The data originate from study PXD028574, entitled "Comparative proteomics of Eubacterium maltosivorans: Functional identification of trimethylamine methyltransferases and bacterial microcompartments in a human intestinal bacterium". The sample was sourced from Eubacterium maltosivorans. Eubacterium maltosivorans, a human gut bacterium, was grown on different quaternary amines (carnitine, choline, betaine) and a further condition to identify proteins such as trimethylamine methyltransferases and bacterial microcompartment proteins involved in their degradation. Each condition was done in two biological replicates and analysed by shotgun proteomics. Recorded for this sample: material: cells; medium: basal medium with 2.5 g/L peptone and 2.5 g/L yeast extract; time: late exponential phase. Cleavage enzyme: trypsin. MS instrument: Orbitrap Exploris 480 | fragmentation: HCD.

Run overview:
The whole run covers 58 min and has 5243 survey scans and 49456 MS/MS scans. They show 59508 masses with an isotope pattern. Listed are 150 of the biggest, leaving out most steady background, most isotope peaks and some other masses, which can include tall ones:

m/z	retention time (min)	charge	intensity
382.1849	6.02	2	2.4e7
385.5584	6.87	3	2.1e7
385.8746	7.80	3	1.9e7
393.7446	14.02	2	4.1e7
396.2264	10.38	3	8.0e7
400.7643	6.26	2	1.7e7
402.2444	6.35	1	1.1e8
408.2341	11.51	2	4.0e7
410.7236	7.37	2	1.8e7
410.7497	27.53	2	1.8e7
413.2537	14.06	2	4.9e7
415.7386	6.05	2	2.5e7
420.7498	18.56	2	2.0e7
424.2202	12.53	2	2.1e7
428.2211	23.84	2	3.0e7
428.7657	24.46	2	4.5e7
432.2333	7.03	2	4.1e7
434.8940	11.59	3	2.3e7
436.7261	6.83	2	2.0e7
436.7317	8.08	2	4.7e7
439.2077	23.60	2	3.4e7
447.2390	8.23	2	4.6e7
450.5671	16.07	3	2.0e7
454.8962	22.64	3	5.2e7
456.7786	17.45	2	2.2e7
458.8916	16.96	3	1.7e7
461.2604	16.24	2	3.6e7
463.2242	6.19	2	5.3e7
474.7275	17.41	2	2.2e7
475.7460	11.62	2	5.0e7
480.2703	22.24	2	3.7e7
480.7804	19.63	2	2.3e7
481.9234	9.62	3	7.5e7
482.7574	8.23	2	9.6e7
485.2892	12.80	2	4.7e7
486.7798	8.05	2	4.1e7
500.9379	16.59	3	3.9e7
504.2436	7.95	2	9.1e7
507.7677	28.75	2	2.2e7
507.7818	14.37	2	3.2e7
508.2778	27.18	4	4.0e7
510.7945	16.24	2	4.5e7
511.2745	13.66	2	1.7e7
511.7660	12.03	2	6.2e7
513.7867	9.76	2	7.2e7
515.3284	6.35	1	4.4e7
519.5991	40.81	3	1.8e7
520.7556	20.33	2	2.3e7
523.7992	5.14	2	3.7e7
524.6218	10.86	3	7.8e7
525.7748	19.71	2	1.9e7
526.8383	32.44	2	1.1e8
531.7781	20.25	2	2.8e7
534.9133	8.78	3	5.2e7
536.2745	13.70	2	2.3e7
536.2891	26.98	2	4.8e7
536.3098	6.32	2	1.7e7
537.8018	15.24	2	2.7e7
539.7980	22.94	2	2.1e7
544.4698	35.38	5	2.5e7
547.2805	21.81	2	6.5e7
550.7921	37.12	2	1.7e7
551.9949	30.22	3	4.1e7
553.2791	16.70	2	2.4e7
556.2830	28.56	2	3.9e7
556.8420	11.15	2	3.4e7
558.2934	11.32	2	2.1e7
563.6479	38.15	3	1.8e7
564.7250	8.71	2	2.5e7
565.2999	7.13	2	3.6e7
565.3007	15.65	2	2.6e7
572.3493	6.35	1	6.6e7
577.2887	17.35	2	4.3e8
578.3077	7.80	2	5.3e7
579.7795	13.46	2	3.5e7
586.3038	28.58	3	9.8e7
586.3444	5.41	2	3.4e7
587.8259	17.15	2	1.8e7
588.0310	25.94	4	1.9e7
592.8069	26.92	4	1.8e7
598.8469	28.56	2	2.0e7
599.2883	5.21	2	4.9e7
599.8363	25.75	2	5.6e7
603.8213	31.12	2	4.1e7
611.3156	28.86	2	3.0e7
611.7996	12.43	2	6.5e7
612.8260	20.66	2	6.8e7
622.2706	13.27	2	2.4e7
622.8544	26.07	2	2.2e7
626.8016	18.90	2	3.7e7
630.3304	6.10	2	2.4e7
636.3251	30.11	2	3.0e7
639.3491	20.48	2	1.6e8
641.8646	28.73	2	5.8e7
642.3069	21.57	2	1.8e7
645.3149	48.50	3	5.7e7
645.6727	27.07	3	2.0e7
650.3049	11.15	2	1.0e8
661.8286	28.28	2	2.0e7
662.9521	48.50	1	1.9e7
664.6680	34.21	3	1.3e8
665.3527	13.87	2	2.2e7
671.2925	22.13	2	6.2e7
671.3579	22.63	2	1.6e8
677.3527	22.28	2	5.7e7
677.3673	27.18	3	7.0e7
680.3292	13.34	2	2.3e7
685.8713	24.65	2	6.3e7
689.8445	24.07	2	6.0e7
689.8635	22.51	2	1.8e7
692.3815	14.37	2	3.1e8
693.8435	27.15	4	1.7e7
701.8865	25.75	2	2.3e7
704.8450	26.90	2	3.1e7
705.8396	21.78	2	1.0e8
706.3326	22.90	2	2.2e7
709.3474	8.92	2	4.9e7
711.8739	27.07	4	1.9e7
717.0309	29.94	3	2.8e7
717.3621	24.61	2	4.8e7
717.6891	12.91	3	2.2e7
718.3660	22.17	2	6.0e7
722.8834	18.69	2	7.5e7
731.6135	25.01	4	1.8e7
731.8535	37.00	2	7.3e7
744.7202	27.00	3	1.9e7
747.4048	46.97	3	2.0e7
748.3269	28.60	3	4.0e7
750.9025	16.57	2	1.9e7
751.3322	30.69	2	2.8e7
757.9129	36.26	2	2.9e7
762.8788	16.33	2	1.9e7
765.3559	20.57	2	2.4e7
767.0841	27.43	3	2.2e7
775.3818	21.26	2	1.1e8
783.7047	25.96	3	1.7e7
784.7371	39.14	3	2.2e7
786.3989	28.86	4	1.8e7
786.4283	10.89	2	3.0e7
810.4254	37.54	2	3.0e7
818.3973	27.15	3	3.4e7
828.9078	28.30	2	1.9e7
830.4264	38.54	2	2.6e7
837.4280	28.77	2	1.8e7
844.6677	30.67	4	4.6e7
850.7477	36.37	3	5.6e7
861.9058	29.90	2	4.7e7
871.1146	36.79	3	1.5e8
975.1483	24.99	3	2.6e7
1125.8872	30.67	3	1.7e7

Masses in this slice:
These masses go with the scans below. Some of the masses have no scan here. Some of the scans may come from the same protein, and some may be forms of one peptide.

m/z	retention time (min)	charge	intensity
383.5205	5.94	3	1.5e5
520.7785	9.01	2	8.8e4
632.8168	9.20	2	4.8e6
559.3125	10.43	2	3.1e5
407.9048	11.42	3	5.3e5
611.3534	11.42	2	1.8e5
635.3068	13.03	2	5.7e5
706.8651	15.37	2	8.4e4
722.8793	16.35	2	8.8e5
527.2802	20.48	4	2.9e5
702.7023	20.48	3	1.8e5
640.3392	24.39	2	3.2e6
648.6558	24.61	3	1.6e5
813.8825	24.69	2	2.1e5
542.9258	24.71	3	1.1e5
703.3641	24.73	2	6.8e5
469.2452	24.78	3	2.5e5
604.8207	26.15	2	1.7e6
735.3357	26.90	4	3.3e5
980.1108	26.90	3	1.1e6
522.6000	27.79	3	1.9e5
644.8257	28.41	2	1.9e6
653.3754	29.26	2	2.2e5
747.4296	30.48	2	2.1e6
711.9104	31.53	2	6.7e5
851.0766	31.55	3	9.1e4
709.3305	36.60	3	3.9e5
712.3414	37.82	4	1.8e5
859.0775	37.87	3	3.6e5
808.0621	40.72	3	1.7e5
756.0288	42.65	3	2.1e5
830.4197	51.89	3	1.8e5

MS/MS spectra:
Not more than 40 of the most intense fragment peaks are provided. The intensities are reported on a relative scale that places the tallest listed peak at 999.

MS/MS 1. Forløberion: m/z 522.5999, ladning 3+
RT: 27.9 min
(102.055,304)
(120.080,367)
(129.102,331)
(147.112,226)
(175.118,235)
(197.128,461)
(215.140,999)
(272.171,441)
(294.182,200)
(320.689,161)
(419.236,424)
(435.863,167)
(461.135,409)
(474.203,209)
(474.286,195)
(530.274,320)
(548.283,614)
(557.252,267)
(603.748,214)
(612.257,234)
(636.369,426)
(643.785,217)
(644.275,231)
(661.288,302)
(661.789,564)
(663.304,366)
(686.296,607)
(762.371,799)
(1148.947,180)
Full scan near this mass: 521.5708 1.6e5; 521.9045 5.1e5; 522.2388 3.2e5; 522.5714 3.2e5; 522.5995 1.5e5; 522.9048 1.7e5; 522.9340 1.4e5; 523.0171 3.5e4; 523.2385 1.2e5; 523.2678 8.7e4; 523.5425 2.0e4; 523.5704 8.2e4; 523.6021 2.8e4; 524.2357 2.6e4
Annotation:
ion	m/z
y1	147.112
y2	294.182
y6	636.369
b5	557.252
b6	686.296
y1-H2O	129.102
imm(E)	102.055
imm(F)	120.080
Interpretation: KPSDEEPFSALAFK [0.90]

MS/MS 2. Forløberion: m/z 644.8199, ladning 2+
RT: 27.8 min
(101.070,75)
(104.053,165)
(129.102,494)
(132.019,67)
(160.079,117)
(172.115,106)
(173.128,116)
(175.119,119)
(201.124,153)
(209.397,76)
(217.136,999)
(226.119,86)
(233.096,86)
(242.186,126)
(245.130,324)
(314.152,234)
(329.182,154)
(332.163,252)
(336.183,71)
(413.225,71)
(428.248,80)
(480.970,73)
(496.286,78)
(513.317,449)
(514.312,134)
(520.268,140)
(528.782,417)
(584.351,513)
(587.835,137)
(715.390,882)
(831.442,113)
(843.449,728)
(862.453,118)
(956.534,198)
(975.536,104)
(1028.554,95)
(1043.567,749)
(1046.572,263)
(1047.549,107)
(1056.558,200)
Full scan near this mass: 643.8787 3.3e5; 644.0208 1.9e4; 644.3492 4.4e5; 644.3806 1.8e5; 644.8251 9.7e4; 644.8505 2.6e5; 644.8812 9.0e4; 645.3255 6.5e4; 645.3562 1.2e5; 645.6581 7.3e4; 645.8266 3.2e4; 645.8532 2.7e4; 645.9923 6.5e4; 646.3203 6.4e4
Annotation: nothing assigned
Interpretation: unassigned
Several fragments fit a peptide of similar m/z: MISLQMAPQIR, 2+, precursor 644.35. Ions: y1 175.119, b2 245.130, b3 332.163, y4 513.317, y5 584.351, y6 715.390, y7 843.449, y8 956.534, y9 1043.567

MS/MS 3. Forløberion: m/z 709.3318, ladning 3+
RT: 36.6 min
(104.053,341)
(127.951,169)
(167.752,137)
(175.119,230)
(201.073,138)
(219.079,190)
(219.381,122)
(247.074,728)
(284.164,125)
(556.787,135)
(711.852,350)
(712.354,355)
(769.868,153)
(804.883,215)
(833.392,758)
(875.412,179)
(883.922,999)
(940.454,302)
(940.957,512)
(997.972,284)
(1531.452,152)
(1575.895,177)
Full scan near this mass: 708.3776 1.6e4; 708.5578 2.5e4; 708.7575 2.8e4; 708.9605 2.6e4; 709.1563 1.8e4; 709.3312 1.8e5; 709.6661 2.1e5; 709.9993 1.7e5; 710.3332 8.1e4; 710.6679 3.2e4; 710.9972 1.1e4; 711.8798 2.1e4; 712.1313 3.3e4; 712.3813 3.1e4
Annotation:
ion	m/z
y1	175.119
y9^2	556.787
y11^2	711.852
y13^2	804.883
y14^2	833.392
y15^2	883.922
y16^2	940.454
y17^2	997.972
b2	247.074
y15-NH3^2	875.412
a2	219.079
imm(M)	104.053
y11^2 isotope	712.354
y16^2 isotope	940.957
Interpretation: MDITGADFYHAVDMIRDR [0.90]

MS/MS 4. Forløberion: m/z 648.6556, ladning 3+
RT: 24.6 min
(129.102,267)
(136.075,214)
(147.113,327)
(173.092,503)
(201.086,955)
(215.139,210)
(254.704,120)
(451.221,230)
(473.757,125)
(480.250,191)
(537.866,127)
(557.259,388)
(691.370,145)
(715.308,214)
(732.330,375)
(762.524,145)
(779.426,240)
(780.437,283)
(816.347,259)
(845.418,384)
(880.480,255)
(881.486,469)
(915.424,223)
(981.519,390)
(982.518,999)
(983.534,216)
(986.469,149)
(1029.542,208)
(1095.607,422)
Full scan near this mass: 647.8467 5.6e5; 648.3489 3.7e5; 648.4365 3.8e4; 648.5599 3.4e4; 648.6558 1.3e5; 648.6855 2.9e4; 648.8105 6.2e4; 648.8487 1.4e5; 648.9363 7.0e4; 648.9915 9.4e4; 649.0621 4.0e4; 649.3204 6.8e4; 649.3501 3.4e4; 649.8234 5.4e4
Annotation:
ion	m/z
y1	147.113
y6	715.308
y7	816.347
y8	915.424
y9	986.469
b7	732.330
b8	845.418
b10	1029.542
y1-H2O	129.102
imm(Y)	136.075
Interpretation: KGTCNVELIAVTC[Propionamide]GSSYK [0.35]

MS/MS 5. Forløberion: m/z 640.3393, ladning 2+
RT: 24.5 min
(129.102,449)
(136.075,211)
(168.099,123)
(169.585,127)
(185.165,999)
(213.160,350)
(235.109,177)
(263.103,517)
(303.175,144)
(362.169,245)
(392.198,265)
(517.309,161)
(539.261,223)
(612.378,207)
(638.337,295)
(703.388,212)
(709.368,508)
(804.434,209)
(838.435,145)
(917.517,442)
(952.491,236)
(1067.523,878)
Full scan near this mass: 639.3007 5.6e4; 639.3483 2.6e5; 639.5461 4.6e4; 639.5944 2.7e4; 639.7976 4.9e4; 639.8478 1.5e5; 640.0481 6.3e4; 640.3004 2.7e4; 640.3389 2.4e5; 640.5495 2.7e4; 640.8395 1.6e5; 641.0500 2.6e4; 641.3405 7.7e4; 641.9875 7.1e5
Annotation:
ion	m/z
y3	392.198
y4	539.261
y5	638.337
y6	709.368
y9	952.491
y10	1067.523
b2	213.160
y1-H2O	129.102
a2	185.165
Interpretation: VLDGSVAVFC[Propionamide]AK [0.75]

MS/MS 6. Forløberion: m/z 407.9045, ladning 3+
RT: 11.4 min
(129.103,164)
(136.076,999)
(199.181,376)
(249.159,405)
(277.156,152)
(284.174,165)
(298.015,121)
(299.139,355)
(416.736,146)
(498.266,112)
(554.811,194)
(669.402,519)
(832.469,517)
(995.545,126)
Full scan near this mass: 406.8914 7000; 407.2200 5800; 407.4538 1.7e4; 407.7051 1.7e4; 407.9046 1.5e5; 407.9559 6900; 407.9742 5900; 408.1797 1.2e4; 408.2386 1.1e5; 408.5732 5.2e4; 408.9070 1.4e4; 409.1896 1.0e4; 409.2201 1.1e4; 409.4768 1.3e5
Annotation:
ion	m/z
y2	284.174
y6	669.402
y7	832.469
y7^2	416.736
y8	995.545
y8^2	498.266
y9^2	554.811
y1-H2O	129.103
a2	199.181
internal LY-CO	249.159
internal LY	277.156
imm(Y)	136.076
Interpretation: ILYYSGKIHK [0.99]

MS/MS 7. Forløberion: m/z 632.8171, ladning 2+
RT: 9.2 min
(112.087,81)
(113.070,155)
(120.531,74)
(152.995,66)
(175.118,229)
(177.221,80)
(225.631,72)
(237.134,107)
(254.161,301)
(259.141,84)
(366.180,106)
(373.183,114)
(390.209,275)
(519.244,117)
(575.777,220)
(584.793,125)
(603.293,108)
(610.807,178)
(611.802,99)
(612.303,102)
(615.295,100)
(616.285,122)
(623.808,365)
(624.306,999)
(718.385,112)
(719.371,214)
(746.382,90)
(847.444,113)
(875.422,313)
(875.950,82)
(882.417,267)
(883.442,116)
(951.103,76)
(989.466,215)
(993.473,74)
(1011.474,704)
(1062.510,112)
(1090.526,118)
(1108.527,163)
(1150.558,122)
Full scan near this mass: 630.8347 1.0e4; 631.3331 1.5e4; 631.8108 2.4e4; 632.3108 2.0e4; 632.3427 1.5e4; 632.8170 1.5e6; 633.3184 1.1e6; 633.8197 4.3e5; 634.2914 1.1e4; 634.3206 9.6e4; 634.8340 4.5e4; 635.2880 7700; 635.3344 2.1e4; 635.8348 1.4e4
Annotation:
ion	m/z
y1	175.118
y3	390.209
y4	519.244
y6	719.371
y7	882.417
y8	1011.474
b2	254.161
b6	746.382
b7	875.422
b8	989.466
b9	1090.526
y2-NH3	259.141
y3-NH3	373.183
y8-H2O	993.473
y9-NH3	1150.558
y9-NH3^2	575.777
b2-NH3	237.134
b3-NH3	366.180
b5-H2O	615.295
a6	718.385
parent-H2O^2	623.808
parent-NH3^2	624.306
imm(R-NH3)	112.087
Interpretation: PREYSLENTR [0.99]

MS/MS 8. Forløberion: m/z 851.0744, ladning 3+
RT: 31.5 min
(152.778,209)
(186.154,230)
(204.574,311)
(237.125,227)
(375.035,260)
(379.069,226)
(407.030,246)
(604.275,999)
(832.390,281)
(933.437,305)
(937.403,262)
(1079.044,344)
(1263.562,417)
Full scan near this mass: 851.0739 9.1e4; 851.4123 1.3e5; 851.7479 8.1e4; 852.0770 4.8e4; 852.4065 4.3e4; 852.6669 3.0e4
Annotation:
ion	m/z
y5	604.275
y7	832.390
y8	933.437
b11	1263.562
Interpretation: AEIYKDDLGEEIEITDIPDNMK [0.60]

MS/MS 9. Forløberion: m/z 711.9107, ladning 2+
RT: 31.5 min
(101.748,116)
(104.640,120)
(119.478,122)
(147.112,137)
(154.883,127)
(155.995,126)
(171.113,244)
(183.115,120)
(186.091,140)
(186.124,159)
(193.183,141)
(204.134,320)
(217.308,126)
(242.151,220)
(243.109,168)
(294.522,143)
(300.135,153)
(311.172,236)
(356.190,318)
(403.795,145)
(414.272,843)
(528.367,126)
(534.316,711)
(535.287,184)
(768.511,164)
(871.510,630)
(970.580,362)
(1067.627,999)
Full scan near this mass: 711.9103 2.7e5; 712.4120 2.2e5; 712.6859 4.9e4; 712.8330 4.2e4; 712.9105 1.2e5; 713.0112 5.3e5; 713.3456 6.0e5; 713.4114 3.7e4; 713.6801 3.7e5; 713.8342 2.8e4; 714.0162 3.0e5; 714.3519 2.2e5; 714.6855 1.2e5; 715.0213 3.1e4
Annotation:
ion	m/z
y1	147.112
y2	204.134
y4	414.272
y7	768.511
y8	871.510
y9	970.580
y10	1067.627
y10^2	534.316
b2	171.113
b3	242.151
b4	356.190
y2-H2O	186.124
b6-NH3	535.287
internal GAN	243.109
internal PVC	300.135
internal NPV	311.172
Interpretation: LGANPVCIQLPIGK [0.99]

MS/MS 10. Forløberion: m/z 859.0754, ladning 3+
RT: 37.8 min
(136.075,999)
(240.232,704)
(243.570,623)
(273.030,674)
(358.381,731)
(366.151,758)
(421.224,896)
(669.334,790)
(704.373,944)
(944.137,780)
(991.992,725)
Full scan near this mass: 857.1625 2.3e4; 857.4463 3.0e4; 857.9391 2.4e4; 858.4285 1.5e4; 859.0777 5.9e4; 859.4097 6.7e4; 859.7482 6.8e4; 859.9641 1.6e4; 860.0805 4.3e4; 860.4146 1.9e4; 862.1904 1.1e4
Annotation:
ion	m/z
y6	704.373
y7^2	421.224
y17^2	991.992
b3	366.151
imm(Y)	136.075
Interpretation: MAYINKMDITGADFYHAVDMIR [0.60]

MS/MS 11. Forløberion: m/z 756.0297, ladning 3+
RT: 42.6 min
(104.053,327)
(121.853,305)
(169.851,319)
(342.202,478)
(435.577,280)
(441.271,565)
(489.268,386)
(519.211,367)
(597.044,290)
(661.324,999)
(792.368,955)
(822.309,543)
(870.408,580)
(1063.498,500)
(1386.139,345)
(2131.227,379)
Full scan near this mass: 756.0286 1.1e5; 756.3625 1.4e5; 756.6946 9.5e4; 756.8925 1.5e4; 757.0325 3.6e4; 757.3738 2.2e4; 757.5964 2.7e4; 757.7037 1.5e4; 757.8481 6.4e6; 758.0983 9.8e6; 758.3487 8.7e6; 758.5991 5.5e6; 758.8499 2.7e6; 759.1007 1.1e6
Annotation:
ion	m/z
y6	661.324
y7	792.368
b3	342.202
b4	441.271
internal PEEY	519.211
imm(M)	104.053
Interpretation: LEVVIPEEYMGDVMGDINSR [0.90]

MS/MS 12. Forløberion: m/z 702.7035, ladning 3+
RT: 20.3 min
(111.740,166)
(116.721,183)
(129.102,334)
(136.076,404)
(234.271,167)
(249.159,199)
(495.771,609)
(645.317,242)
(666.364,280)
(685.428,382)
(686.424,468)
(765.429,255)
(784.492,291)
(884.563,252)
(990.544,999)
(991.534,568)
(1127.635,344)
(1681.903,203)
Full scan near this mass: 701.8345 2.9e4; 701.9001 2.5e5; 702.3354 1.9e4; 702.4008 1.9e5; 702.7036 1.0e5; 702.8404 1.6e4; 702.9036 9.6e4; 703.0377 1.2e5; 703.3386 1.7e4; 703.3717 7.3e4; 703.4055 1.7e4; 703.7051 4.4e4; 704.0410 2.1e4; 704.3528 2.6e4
Annotation:
ion	m/z
y5	666.364
y6	765.429
y8	990.544
y8^2	495.771
y1-H2O	129.102
imm(Y)	136.076
Interpretation: EFKVEANIGQPQVAYREK [0.60]

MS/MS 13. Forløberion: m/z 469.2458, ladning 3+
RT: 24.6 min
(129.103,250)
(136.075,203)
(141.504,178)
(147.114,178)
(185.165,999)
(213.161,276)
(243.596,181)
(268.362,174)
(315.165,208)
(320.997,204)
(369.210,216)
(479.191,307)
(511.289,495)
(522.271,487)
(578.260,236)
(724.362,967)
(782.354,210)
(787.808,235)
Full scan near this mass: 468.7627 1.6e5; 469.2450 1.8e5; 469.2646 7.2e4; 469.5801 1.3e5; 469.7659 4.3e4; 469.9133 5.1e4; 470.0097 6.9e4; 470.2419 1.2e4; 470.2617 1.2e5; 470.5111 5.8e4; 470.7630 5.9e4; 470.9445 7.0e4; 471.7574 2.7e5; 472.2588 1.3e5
Annotation:
ion	m/z
y1	147.114
y4	522.271
y6	782.354
b3	315.165
b5	511.289
y1-H2O	129.103
Interpretation: KADPVIMEPMFK [0.90]

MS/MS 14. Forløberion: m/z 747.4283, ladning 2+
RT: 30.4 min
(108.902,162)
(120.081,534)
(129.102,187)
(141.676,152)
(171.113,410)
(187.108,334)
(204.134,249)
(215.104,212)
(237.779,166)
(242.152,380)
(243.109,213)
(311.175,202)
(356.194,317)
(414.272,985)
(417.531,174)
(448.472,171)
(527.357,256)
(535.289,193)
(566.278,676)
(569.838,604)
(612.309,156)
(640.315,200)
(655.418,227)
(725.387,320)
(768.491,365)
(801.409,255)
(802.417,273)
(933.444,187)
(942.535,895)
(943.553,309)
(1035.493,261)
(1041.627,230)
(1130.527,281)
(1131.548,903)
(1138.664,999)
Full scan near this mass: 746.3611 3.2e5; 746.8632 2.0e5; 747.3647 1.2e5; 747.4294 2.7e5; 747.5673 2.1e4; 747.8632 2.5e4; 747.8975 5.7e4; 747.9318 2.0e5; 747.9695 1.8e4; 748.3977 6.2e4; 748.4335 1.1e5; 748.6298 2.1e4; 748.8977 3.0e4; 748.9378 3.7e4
Compared with scan 9, this peptide measures about 71.04 Da heavier. Shared peaks include that scan's b2, b3, b4, y2 and y4. Shifted by that mass, divided by the ion's charge: that scan's y8 to 942.535, y9 to 1041.627, y10 to 1138.664, y10^2 to 569.838.
Annotation:
ion	m/z
y2	204.134
y4	414.272
y5	527.357
y6	655.418
y7	768.491
y8	942.535
y9	1041.627
y10	1138.664
y10^2	569.838
b2	171.113
b3	242.152
b4	356.194
y1-H2O	129.102
y2-NH3	187.108
b6-NH3	535.289
internal GAN	243.109
internal NPV	311.175
Interpretation: LGANPVC[Propionamide]IQLPIGK [0.90]

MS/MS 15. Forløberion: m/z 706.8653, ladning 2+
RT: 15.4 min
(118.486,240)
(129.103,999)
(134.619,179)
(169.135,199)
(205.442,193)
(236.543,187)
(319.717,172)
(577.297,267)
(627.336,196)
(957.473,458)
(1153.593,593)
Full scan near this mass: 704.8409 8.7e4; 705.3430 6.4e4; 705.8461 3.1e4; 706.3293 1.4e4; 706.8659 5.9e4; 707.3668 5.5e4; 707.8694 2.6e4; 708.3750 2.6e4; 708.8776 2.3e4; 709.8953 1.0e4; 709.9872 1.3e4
Annotation:
ion	m/z
y8	957.473
y10	1153.593
y10^2	577.297
y1-H2O	129.103
Interpretation: MKPVYYENGALK [0.60]

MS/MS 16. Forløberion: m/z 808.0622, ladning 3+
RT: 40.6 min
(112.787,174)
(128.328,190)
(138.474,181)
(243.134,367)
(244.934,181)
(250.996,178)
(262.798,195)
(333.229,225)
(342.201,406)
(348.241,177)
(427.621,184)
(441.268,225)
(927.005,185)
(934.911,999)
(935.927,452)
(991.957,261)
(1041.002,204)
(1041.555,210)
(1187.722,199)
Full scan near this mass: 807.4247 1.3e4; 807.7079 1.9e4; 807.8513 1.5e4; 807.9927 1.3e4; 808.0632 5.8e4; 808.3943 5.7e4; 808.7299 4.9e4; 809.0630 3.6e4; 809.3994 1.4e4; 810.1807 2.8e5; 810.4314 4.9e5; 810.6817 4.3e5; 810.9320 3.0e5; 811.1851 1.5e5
Annotation:
ion	m/z
y16^2	934.911
y18^2	1041.002
b2	243.134
b3	342.201
b4	441.268
Interpretation: LEVVIPEEYMGDVMGDINSRR [0.60]

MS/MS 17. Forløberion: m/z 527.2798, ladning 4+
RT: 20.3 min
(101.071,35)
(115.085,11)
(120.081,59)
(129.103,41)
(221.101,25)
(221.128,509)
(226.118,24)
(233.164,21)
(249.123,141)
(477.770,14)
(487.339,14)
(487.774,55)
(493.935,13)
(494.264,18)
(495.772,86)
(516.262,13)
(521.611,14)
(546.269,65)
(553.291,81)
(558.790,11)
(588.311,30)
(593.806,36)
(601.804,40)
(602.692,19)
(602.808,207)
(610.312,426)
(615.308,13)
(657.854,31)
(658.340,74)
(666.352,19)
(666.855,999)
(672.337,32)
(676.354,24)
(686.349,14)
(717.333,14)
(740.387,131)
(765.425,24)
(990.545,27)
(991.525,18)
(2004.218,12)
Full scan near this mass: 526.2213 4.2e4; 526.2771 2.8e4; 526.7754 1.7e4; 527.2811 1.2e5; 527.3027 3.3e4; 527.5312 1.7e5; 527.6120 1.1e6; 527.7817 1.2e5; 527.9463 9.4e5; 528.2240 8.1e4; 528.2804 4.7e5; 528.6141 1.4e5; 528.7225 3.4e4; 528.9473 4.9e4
Annotation:
ion	m/z
y5	666.352
y6	765.425
y8	990.545
y8^2	495.772
y10^2	588.311
b10^2	558.790
y1-H2O	129.103
b5-H2O	615.308
b6-H2O	686.349
a2	249.123
imm(Q)	101.071
imm(F)	120.081
Interpretation: EFKVEANIGQPQVAYREK [0.60]

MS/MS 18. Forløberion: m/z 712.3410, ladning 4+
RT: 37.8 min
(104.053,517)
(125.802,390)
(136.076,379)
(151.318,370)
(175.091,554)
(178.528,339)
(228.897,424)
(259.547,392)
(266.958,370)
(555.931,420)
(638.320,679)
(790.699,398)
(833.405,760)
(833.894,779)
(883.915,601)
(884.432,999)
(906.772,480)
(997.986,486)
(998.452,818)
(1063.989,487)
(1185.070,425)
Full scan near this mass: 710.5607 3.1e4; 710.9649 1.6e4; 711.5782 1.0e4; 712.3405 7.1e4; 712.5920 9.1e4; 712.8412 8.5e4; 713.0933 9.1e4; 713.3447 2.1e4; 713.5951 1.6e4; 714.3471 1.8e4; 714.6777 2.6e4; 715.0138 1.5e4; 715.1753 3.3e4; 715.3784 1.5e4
Compared with scan 3, this peptide measures about 720.36 Da heavier. Shared peaks include that scan's y14^2, y15^2 and y17^2.
Annotation:
ion	m/z
y10^2	638.320
y14^2	833.405
y14^3	555.931
y15^2	883.915
y17^2	997.986
a2	175.091
imm(M)	104.053
imm(Y)	136.076
Interpretation: MAYINKMDITGADFYHAVDMIRDR [0.60]

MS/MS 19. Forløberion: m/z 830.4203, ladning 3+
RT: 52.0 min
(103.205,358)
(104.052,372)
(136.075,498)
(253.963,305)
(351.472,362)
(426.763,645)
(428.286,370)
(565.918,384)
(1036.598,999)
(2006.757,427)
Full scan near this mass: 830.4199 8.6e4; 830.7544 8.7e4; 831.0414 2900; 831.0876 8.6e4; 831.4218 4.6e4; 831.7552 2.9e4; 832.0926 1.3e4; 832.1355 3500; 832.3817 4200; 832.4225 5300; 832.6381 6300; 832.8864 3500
Annotation:
ion	m/z
y4	428.286
y8^2	426.763
y10	1036.598
imm(M)	104.052
imm(Y)	136.075
Interpretation: GVQMMLDAVVDYMPSPLDVPAIK [0.60]

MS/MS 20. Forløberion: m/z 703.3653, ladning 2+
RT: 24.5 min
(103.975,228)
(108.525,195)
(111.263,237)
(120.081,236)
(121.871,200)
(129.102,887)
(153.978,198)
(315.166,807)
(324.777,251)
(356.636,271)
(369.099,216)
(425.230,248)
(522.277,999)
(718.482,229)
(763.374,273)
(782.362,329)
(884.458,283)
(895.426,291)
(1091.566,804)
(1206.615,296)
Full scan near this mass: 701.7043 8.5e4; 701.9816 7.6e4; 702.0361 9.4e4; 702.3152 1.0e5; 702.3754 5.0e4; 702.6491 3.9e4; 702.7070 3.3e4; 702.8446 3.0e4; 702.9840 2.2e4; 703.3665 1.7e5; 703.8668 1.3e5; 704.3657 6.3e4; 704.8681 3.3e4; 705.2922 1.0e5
Same neutral mass as scan 13, at another charge and at about the same time. Shared peaks include that scan's b3, y4 and y6.
Annotation:
ion	m/z
y3	425.230
y4	522.277
y6	782.362
y9	1091.566
b3	315.166
b8	884.458
y1-H2O	129.102
imm(F)	120.081
Interpretation: KADPVIMEPMFK [0.90]

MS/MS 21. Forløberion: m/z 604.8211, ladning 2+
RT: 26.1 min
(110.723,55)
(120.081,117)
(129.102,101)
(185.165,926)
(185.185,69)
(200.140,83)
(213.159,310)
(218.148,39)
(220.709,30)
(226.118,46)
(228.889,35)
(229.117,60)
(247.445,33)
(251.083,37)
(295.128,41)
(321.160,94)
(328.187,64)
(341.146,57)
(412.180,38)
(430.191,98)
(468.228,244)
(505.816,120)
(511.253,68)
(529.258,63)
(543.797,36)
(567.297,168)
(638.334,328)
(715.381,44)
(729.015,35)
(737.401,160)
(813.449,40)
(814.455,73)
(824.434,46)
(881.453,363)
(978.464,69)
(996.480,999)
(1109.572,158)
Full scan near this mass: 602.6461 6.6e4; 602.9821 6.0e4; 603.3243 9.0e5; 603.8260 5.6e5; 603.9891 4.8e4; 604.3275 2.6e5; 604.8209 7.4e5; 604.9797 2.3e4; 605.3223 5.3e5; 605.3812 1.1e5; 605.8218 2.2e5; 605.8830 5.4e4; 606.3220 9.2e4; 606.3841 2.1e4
Annotation:
ion	m/z
y2	218.148
y3	321.160
y4	468.228
y5	567.297
y6	638.334
y7	737.401
y8	824.434
y9	881.453
y10	996.480
y11	1109.572
b2	213.159
b3	328.187
y1-H2O	129.102
y2-H2O	200.140
y10-H2O	978.464
a2	185.165
internal LD	229.117
internal FC	251.083
imm(F)	120.081
Interpretation: VLDGSVAVFCAK [0.99]

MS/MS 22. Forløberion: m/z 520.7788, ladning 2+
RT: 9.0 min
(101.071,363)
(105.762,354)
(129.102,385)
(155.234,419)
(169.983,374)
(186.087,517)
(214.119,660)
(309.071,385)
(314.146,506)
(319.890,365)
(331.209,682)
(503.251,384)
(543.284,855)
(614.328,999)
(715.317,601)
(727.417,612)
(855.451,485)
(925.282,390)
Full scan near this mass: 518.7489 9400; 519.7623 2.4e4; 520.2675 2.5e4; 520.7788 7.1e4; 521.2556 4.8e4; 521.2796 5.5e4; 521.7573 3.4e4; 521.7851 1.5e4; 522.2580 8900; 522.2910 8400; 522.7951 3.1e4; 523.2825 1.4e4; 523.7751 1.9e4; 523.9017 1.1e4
Annotation:
ion	m/z
y3	331.209
y5	543.284
y6	614.328
y7	727.417
y8	855.451
b2	186.087
b3	314.146
imm(Q)	101.071
Interpretation: GQQIAPDGVR [0.99]

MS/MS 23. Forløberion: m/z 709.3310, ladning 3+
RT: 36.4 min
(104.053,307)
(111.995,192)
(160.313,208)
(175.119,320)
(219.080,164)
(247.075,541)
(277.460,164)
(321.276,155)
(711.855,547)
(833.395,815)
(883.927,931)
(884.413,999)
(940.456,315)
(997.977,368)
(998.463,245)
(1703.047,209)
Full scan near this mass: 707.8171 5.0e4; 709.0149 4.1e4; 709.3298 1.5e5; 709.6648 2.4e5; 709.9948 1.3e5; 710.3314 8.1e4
Same precursor as scan 3 and at about the same time. Recurring here: that scan's b2, y1, y11^2, y14^2, y15^2, y16^2 and y17^2.
Annotation:
ion	m/z
y1	175.119
y11^2	711.855
y14^2	833.395
y15^2	883.927
y16^2	940.456
y17^2	997.977
b2	247.075
a2	219.080
imm(M)	104.053
Interpretation: MDITGADFYHAVDMIRDR [0.90]

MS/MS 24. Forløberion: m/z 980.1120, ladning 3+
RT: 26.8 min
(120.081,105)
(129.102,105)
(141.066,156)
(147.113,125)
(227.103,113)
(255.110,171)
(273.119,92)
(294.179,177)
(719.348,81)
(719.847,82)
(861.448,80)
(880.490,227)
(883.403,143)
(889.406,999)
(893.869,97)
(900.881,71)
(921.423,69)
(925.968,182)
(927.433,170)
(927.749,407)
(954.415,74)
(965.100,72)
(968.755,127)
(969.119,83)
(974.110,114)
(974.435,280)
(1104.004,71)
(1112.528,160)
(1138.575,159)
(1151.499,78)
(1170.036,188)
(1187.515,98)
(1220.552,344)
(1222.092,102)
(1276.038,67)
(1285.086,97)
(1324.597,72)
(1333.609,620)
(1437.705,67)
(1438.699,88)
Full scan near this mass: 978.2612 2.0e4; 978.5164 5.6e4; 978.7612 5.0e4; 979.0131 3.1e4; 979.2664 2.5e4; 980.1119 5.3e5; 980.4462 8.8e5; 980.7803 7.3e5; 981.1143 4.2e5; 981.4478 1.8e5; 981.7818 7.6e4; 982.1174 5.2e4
Annotation:
ion	m/z
y1	147.113
y2	294.179
y8	880.490
y10	1138.575
y13	1437.705
y13^2	719.348
y15^2	861.448
y16^2	925.968
y19^2	1112.528
y20^2	1170.036
y21^2	1220.552
y22^2	1285.086
y23^2	1333.609
y23^3	889.406
b3	273.119
b16^2	900.881
y1-H2O	129.102
y19-NH3^2	1104.004
y23-H2O^2	1324.597
b2-H2O	141.066
b3-H2O	255.110
parent-H2O^3	974.110
parent-NH3^3	974.435
internal PE	227.103
imm(F)	120.081
y13^2 isotope	719.847
y13 isotope	1438.699
Interpretation: GTNPETDEEDERKPSDEEPFSALAFK [0.90]

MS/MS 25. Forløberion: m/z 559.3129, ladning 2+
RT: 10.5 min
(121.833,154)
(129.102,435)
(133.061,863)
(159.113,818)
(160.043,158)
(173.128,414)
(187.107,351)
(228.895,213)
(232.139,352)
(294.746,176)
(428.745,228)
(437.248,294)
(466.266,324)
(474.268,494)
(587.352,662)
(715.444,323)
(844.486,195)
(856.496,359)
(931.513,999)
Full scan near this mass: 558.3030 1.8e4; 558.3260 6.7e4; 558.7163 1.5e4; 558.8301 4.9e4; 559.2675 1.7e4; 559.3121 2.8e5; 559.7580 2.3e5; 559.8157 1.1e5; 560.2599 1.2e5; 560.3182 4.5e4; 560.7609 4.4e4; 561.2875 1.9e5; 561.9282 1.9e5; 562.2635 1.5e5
Annotation:
ion	m/z
y2	232.139
y4	474.268
y5	587.352
y6	715.444
y7	844.486
y8	931.513
y8^2	466.266
b2	187.107
a2	159.113
Interpretation: SVSEKIIEGR [0.99]

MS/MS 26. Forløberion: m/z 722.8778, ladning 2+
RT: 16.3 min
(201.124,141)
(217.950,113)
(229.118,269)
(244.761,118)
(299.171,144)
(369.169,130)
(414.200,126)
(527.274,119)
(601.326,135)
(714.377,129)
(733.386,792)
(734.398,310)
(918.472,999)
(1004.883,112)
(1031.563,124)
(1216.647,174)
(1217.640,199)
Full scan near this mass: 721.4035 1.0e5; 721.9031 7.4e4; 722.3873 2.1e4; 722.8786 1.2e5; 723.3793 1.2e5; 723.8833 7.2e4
Annotation:
ion	m/z
y6	733.386
y8	918.472
y9	1031.563
y11	1216.647
b2	229.118
b4	414.200
b5	527.274
a2	201.124
parent-NH3^2	714.377
internal ANI	299.171
y11 isotope	1217.640
Interpretation: VEANIGQPQVAYR [0.90]

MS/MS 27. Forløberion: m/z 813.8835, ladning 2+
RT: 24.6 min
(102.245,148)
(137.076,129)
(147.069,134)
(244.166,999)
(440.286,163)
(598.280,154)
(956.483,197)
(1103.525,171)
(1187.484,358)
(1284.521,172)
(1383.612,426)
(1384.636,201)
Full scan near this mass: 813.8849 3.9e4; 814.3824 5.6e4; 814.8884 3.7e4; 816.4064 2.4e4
Annotation:
ion	m/z
y2	244.166
y4	440.286
y8	956.483
b9	1187.484
b10	1284.521
b11	1383.612
Interpretation: YTMQFSHYEPVPK [0.85]

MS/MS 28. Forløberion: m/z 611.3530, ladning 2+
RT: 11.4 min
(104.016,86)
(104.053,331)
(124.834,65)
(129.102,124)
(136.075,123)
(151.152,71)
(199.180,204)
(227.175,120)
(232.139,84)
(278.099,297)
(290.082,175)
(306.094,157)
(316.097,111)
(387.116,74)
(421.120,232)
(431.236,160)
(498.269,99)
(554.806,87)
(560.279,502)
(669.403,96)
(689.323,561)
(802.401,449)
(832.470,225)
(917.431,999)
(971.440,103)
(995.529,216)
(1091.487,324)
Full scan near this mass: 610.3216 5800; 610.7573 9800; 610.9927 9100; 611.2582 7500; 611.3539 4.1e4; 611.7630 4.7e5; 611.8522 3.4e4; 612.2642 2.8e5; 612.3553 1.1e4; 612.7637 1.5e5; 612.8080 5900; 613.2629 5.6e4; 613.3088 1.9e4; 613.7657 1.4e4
The same neutral mass as scan 6, at another charge and at about the same time. The peaks in common include scan 6's y6, y7, y8, y8^2 and y9^2.
Annotation:
ion	m/z
y6	669.403
y7	832.470
y8	995.529
y8^2	498.269
y9^2	554.806
b2	227.175
y1-H2O	129.102
a2	199.180
imm(Y)	136.075
Interpretation: ILYYSGKIHK [0.90]

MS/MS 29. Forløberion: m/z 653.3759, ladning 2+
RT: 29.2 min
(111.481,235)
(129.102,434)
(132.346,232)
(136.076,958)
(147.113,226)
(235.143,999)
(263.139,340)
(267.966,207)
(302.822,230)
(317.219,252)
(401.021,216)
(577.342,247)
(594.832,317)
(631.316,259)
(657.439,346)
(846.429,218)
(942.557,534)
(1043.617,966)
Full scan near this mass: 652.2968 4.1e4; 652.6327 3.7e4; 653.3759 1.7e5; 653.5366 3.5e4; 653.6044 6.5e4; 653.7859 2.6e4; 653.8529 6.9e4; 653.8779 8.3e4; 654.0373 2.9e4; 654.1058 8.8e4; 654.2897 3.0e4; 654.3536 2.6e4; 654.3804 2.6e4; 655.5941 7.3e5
Annotation:
ion	m/z
y1	147.113
y3	317.219
y7	657.439
y10	942.557
y11	1043.617
b2	263.139
y1-H2O	129.102
y12-H2O^2	594.832
b6-H2O	631.316
a2	235.143
imm(Y)	136.076
Interpretation: VYTGDIVAAVGLK [0.90]

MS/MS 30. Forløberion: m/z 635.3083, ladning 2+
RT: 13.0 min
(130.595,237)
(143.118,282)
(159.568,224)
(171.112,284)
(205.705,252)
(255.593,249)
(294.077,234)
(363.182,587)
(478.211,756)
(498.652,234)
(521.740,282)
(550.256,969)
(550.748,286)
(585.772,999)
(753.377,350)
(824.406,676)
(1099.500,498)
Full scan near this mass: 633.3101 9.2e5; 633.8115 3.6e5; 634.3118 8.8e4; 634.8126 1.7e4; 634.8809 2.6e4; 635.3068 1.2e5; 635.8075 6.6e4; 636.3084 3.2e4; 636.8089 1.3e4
Annotation:
ion	m/z
y3	363.182
y4	478.211
y6	753.377
y7	824.406
y9^2	521.740
y10	1099.500
y10^2	550.256
y11^2	585.772
b2	171.112
a2	143.118
Interpretation: VAGSMAFKN[Deamidated]GMR [0.99]

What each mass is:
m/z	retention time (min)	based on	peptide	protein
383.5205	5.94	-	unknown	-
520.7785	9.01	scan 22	GQQIAPDGVR	mtnA
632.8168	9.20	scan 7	PREYSLENTR	fusA
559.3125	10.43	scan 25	SVSEKIIEGR	fusA
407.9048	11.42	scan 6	ILYYSGKIHK	fusA
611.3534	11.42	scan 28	ILYYSGKIHK	fusA
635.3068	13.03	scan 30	VAGSMAFKN[Deamidated]GMR	fusA
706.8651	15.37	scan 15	MKPVYYENGALK (uncertain)	mtnA, if the peptide is right
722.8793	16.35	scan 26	VEANIGQPQVAYR	fusA
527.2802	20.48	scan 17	EFKVEANIGQPQVAYREK (uncertain)	fusA, if the peptide is right
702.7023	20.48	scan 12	EFKVEANIGQPQVAYREK (uncertain)	fusA, if the peptide is right
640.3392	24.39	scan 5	VLDGSVAVFC[Propionamide]AK (uncertain)	fusA, if the peptide is right
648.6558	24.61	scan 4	KGTCNVELIAVTC[Propionamide]GSSYK (only a guess)	fusA, if the peptide is right
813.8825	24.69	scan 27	YTMQFSHYEPVPK	fusA
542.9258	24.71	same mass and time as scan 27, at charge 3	YTMQFSHYEPVPK	fusA
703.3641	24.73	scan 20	KADPVIMEPMFK	fusA
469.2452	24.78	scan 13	KADPVIMEPMFK	fusA
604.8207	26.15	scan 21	VLDGSVAVFCAK	fusA
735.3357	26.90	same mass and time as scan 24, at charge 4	GTNPETDEEDERKPSDEEPFSALAFK	fusA
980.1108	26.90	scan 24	GTNPETDEEDERKPSDEEPFSALAFK	fusA
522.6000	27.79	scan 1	KPSDEEPFSALAFK	fusA
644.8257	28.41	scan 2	unknown	-
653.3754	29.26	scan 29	VYTGDIVAAVGLK	fusA
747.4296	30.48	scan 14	LGANPVC[Propionamide]IQLPIGK	fusA
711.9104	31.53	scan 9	LGANPVCIQLPIGK	fusA
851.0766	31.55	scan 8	AEIYKDDLGEEIEITDIPDNMK (uncertain)	fusA, if the peptide is right
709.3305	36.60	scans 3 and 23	MDITGADFYHAVDMIRDR	fusA
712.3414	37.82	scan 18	MAYINKMDITGADFYHAVDMIRDR (uncertain)	fusA, if the peptide is right
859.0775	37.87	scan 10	MAYINKMDITGADFYHAVDMIR (uncertain)	fusA, if the peptide is right
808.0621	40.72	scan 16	LEVVIPEEYMGDVMGDINSRR (uncertain)	fusA, if the peptide is right
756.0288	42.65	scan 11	LEVVIPEEYMGDVMGDINSR	fusA
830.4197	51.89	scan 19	GVQMMLDAVVDYMPSPLDVPAIK (uncertain)	fusA, if the peptide is right

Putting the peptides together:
- Scans 1, 3, 6, 7, 9, 11, 13, 14, 20, 21, 23, 24, 25, 26, 27, 28, 29 and 30: 14 peptides of Elongation factor G (fusA, A0A4P9C8N5). These scans cover residues 2-11, 30-39, 98-109, 137-168, 289-314, 368-380, 470-482, 582-625 and 667-689 of its 691 residues. Scans 4, 5, 8, 10, 12, 16, 17, 18 and 19 may belong here too.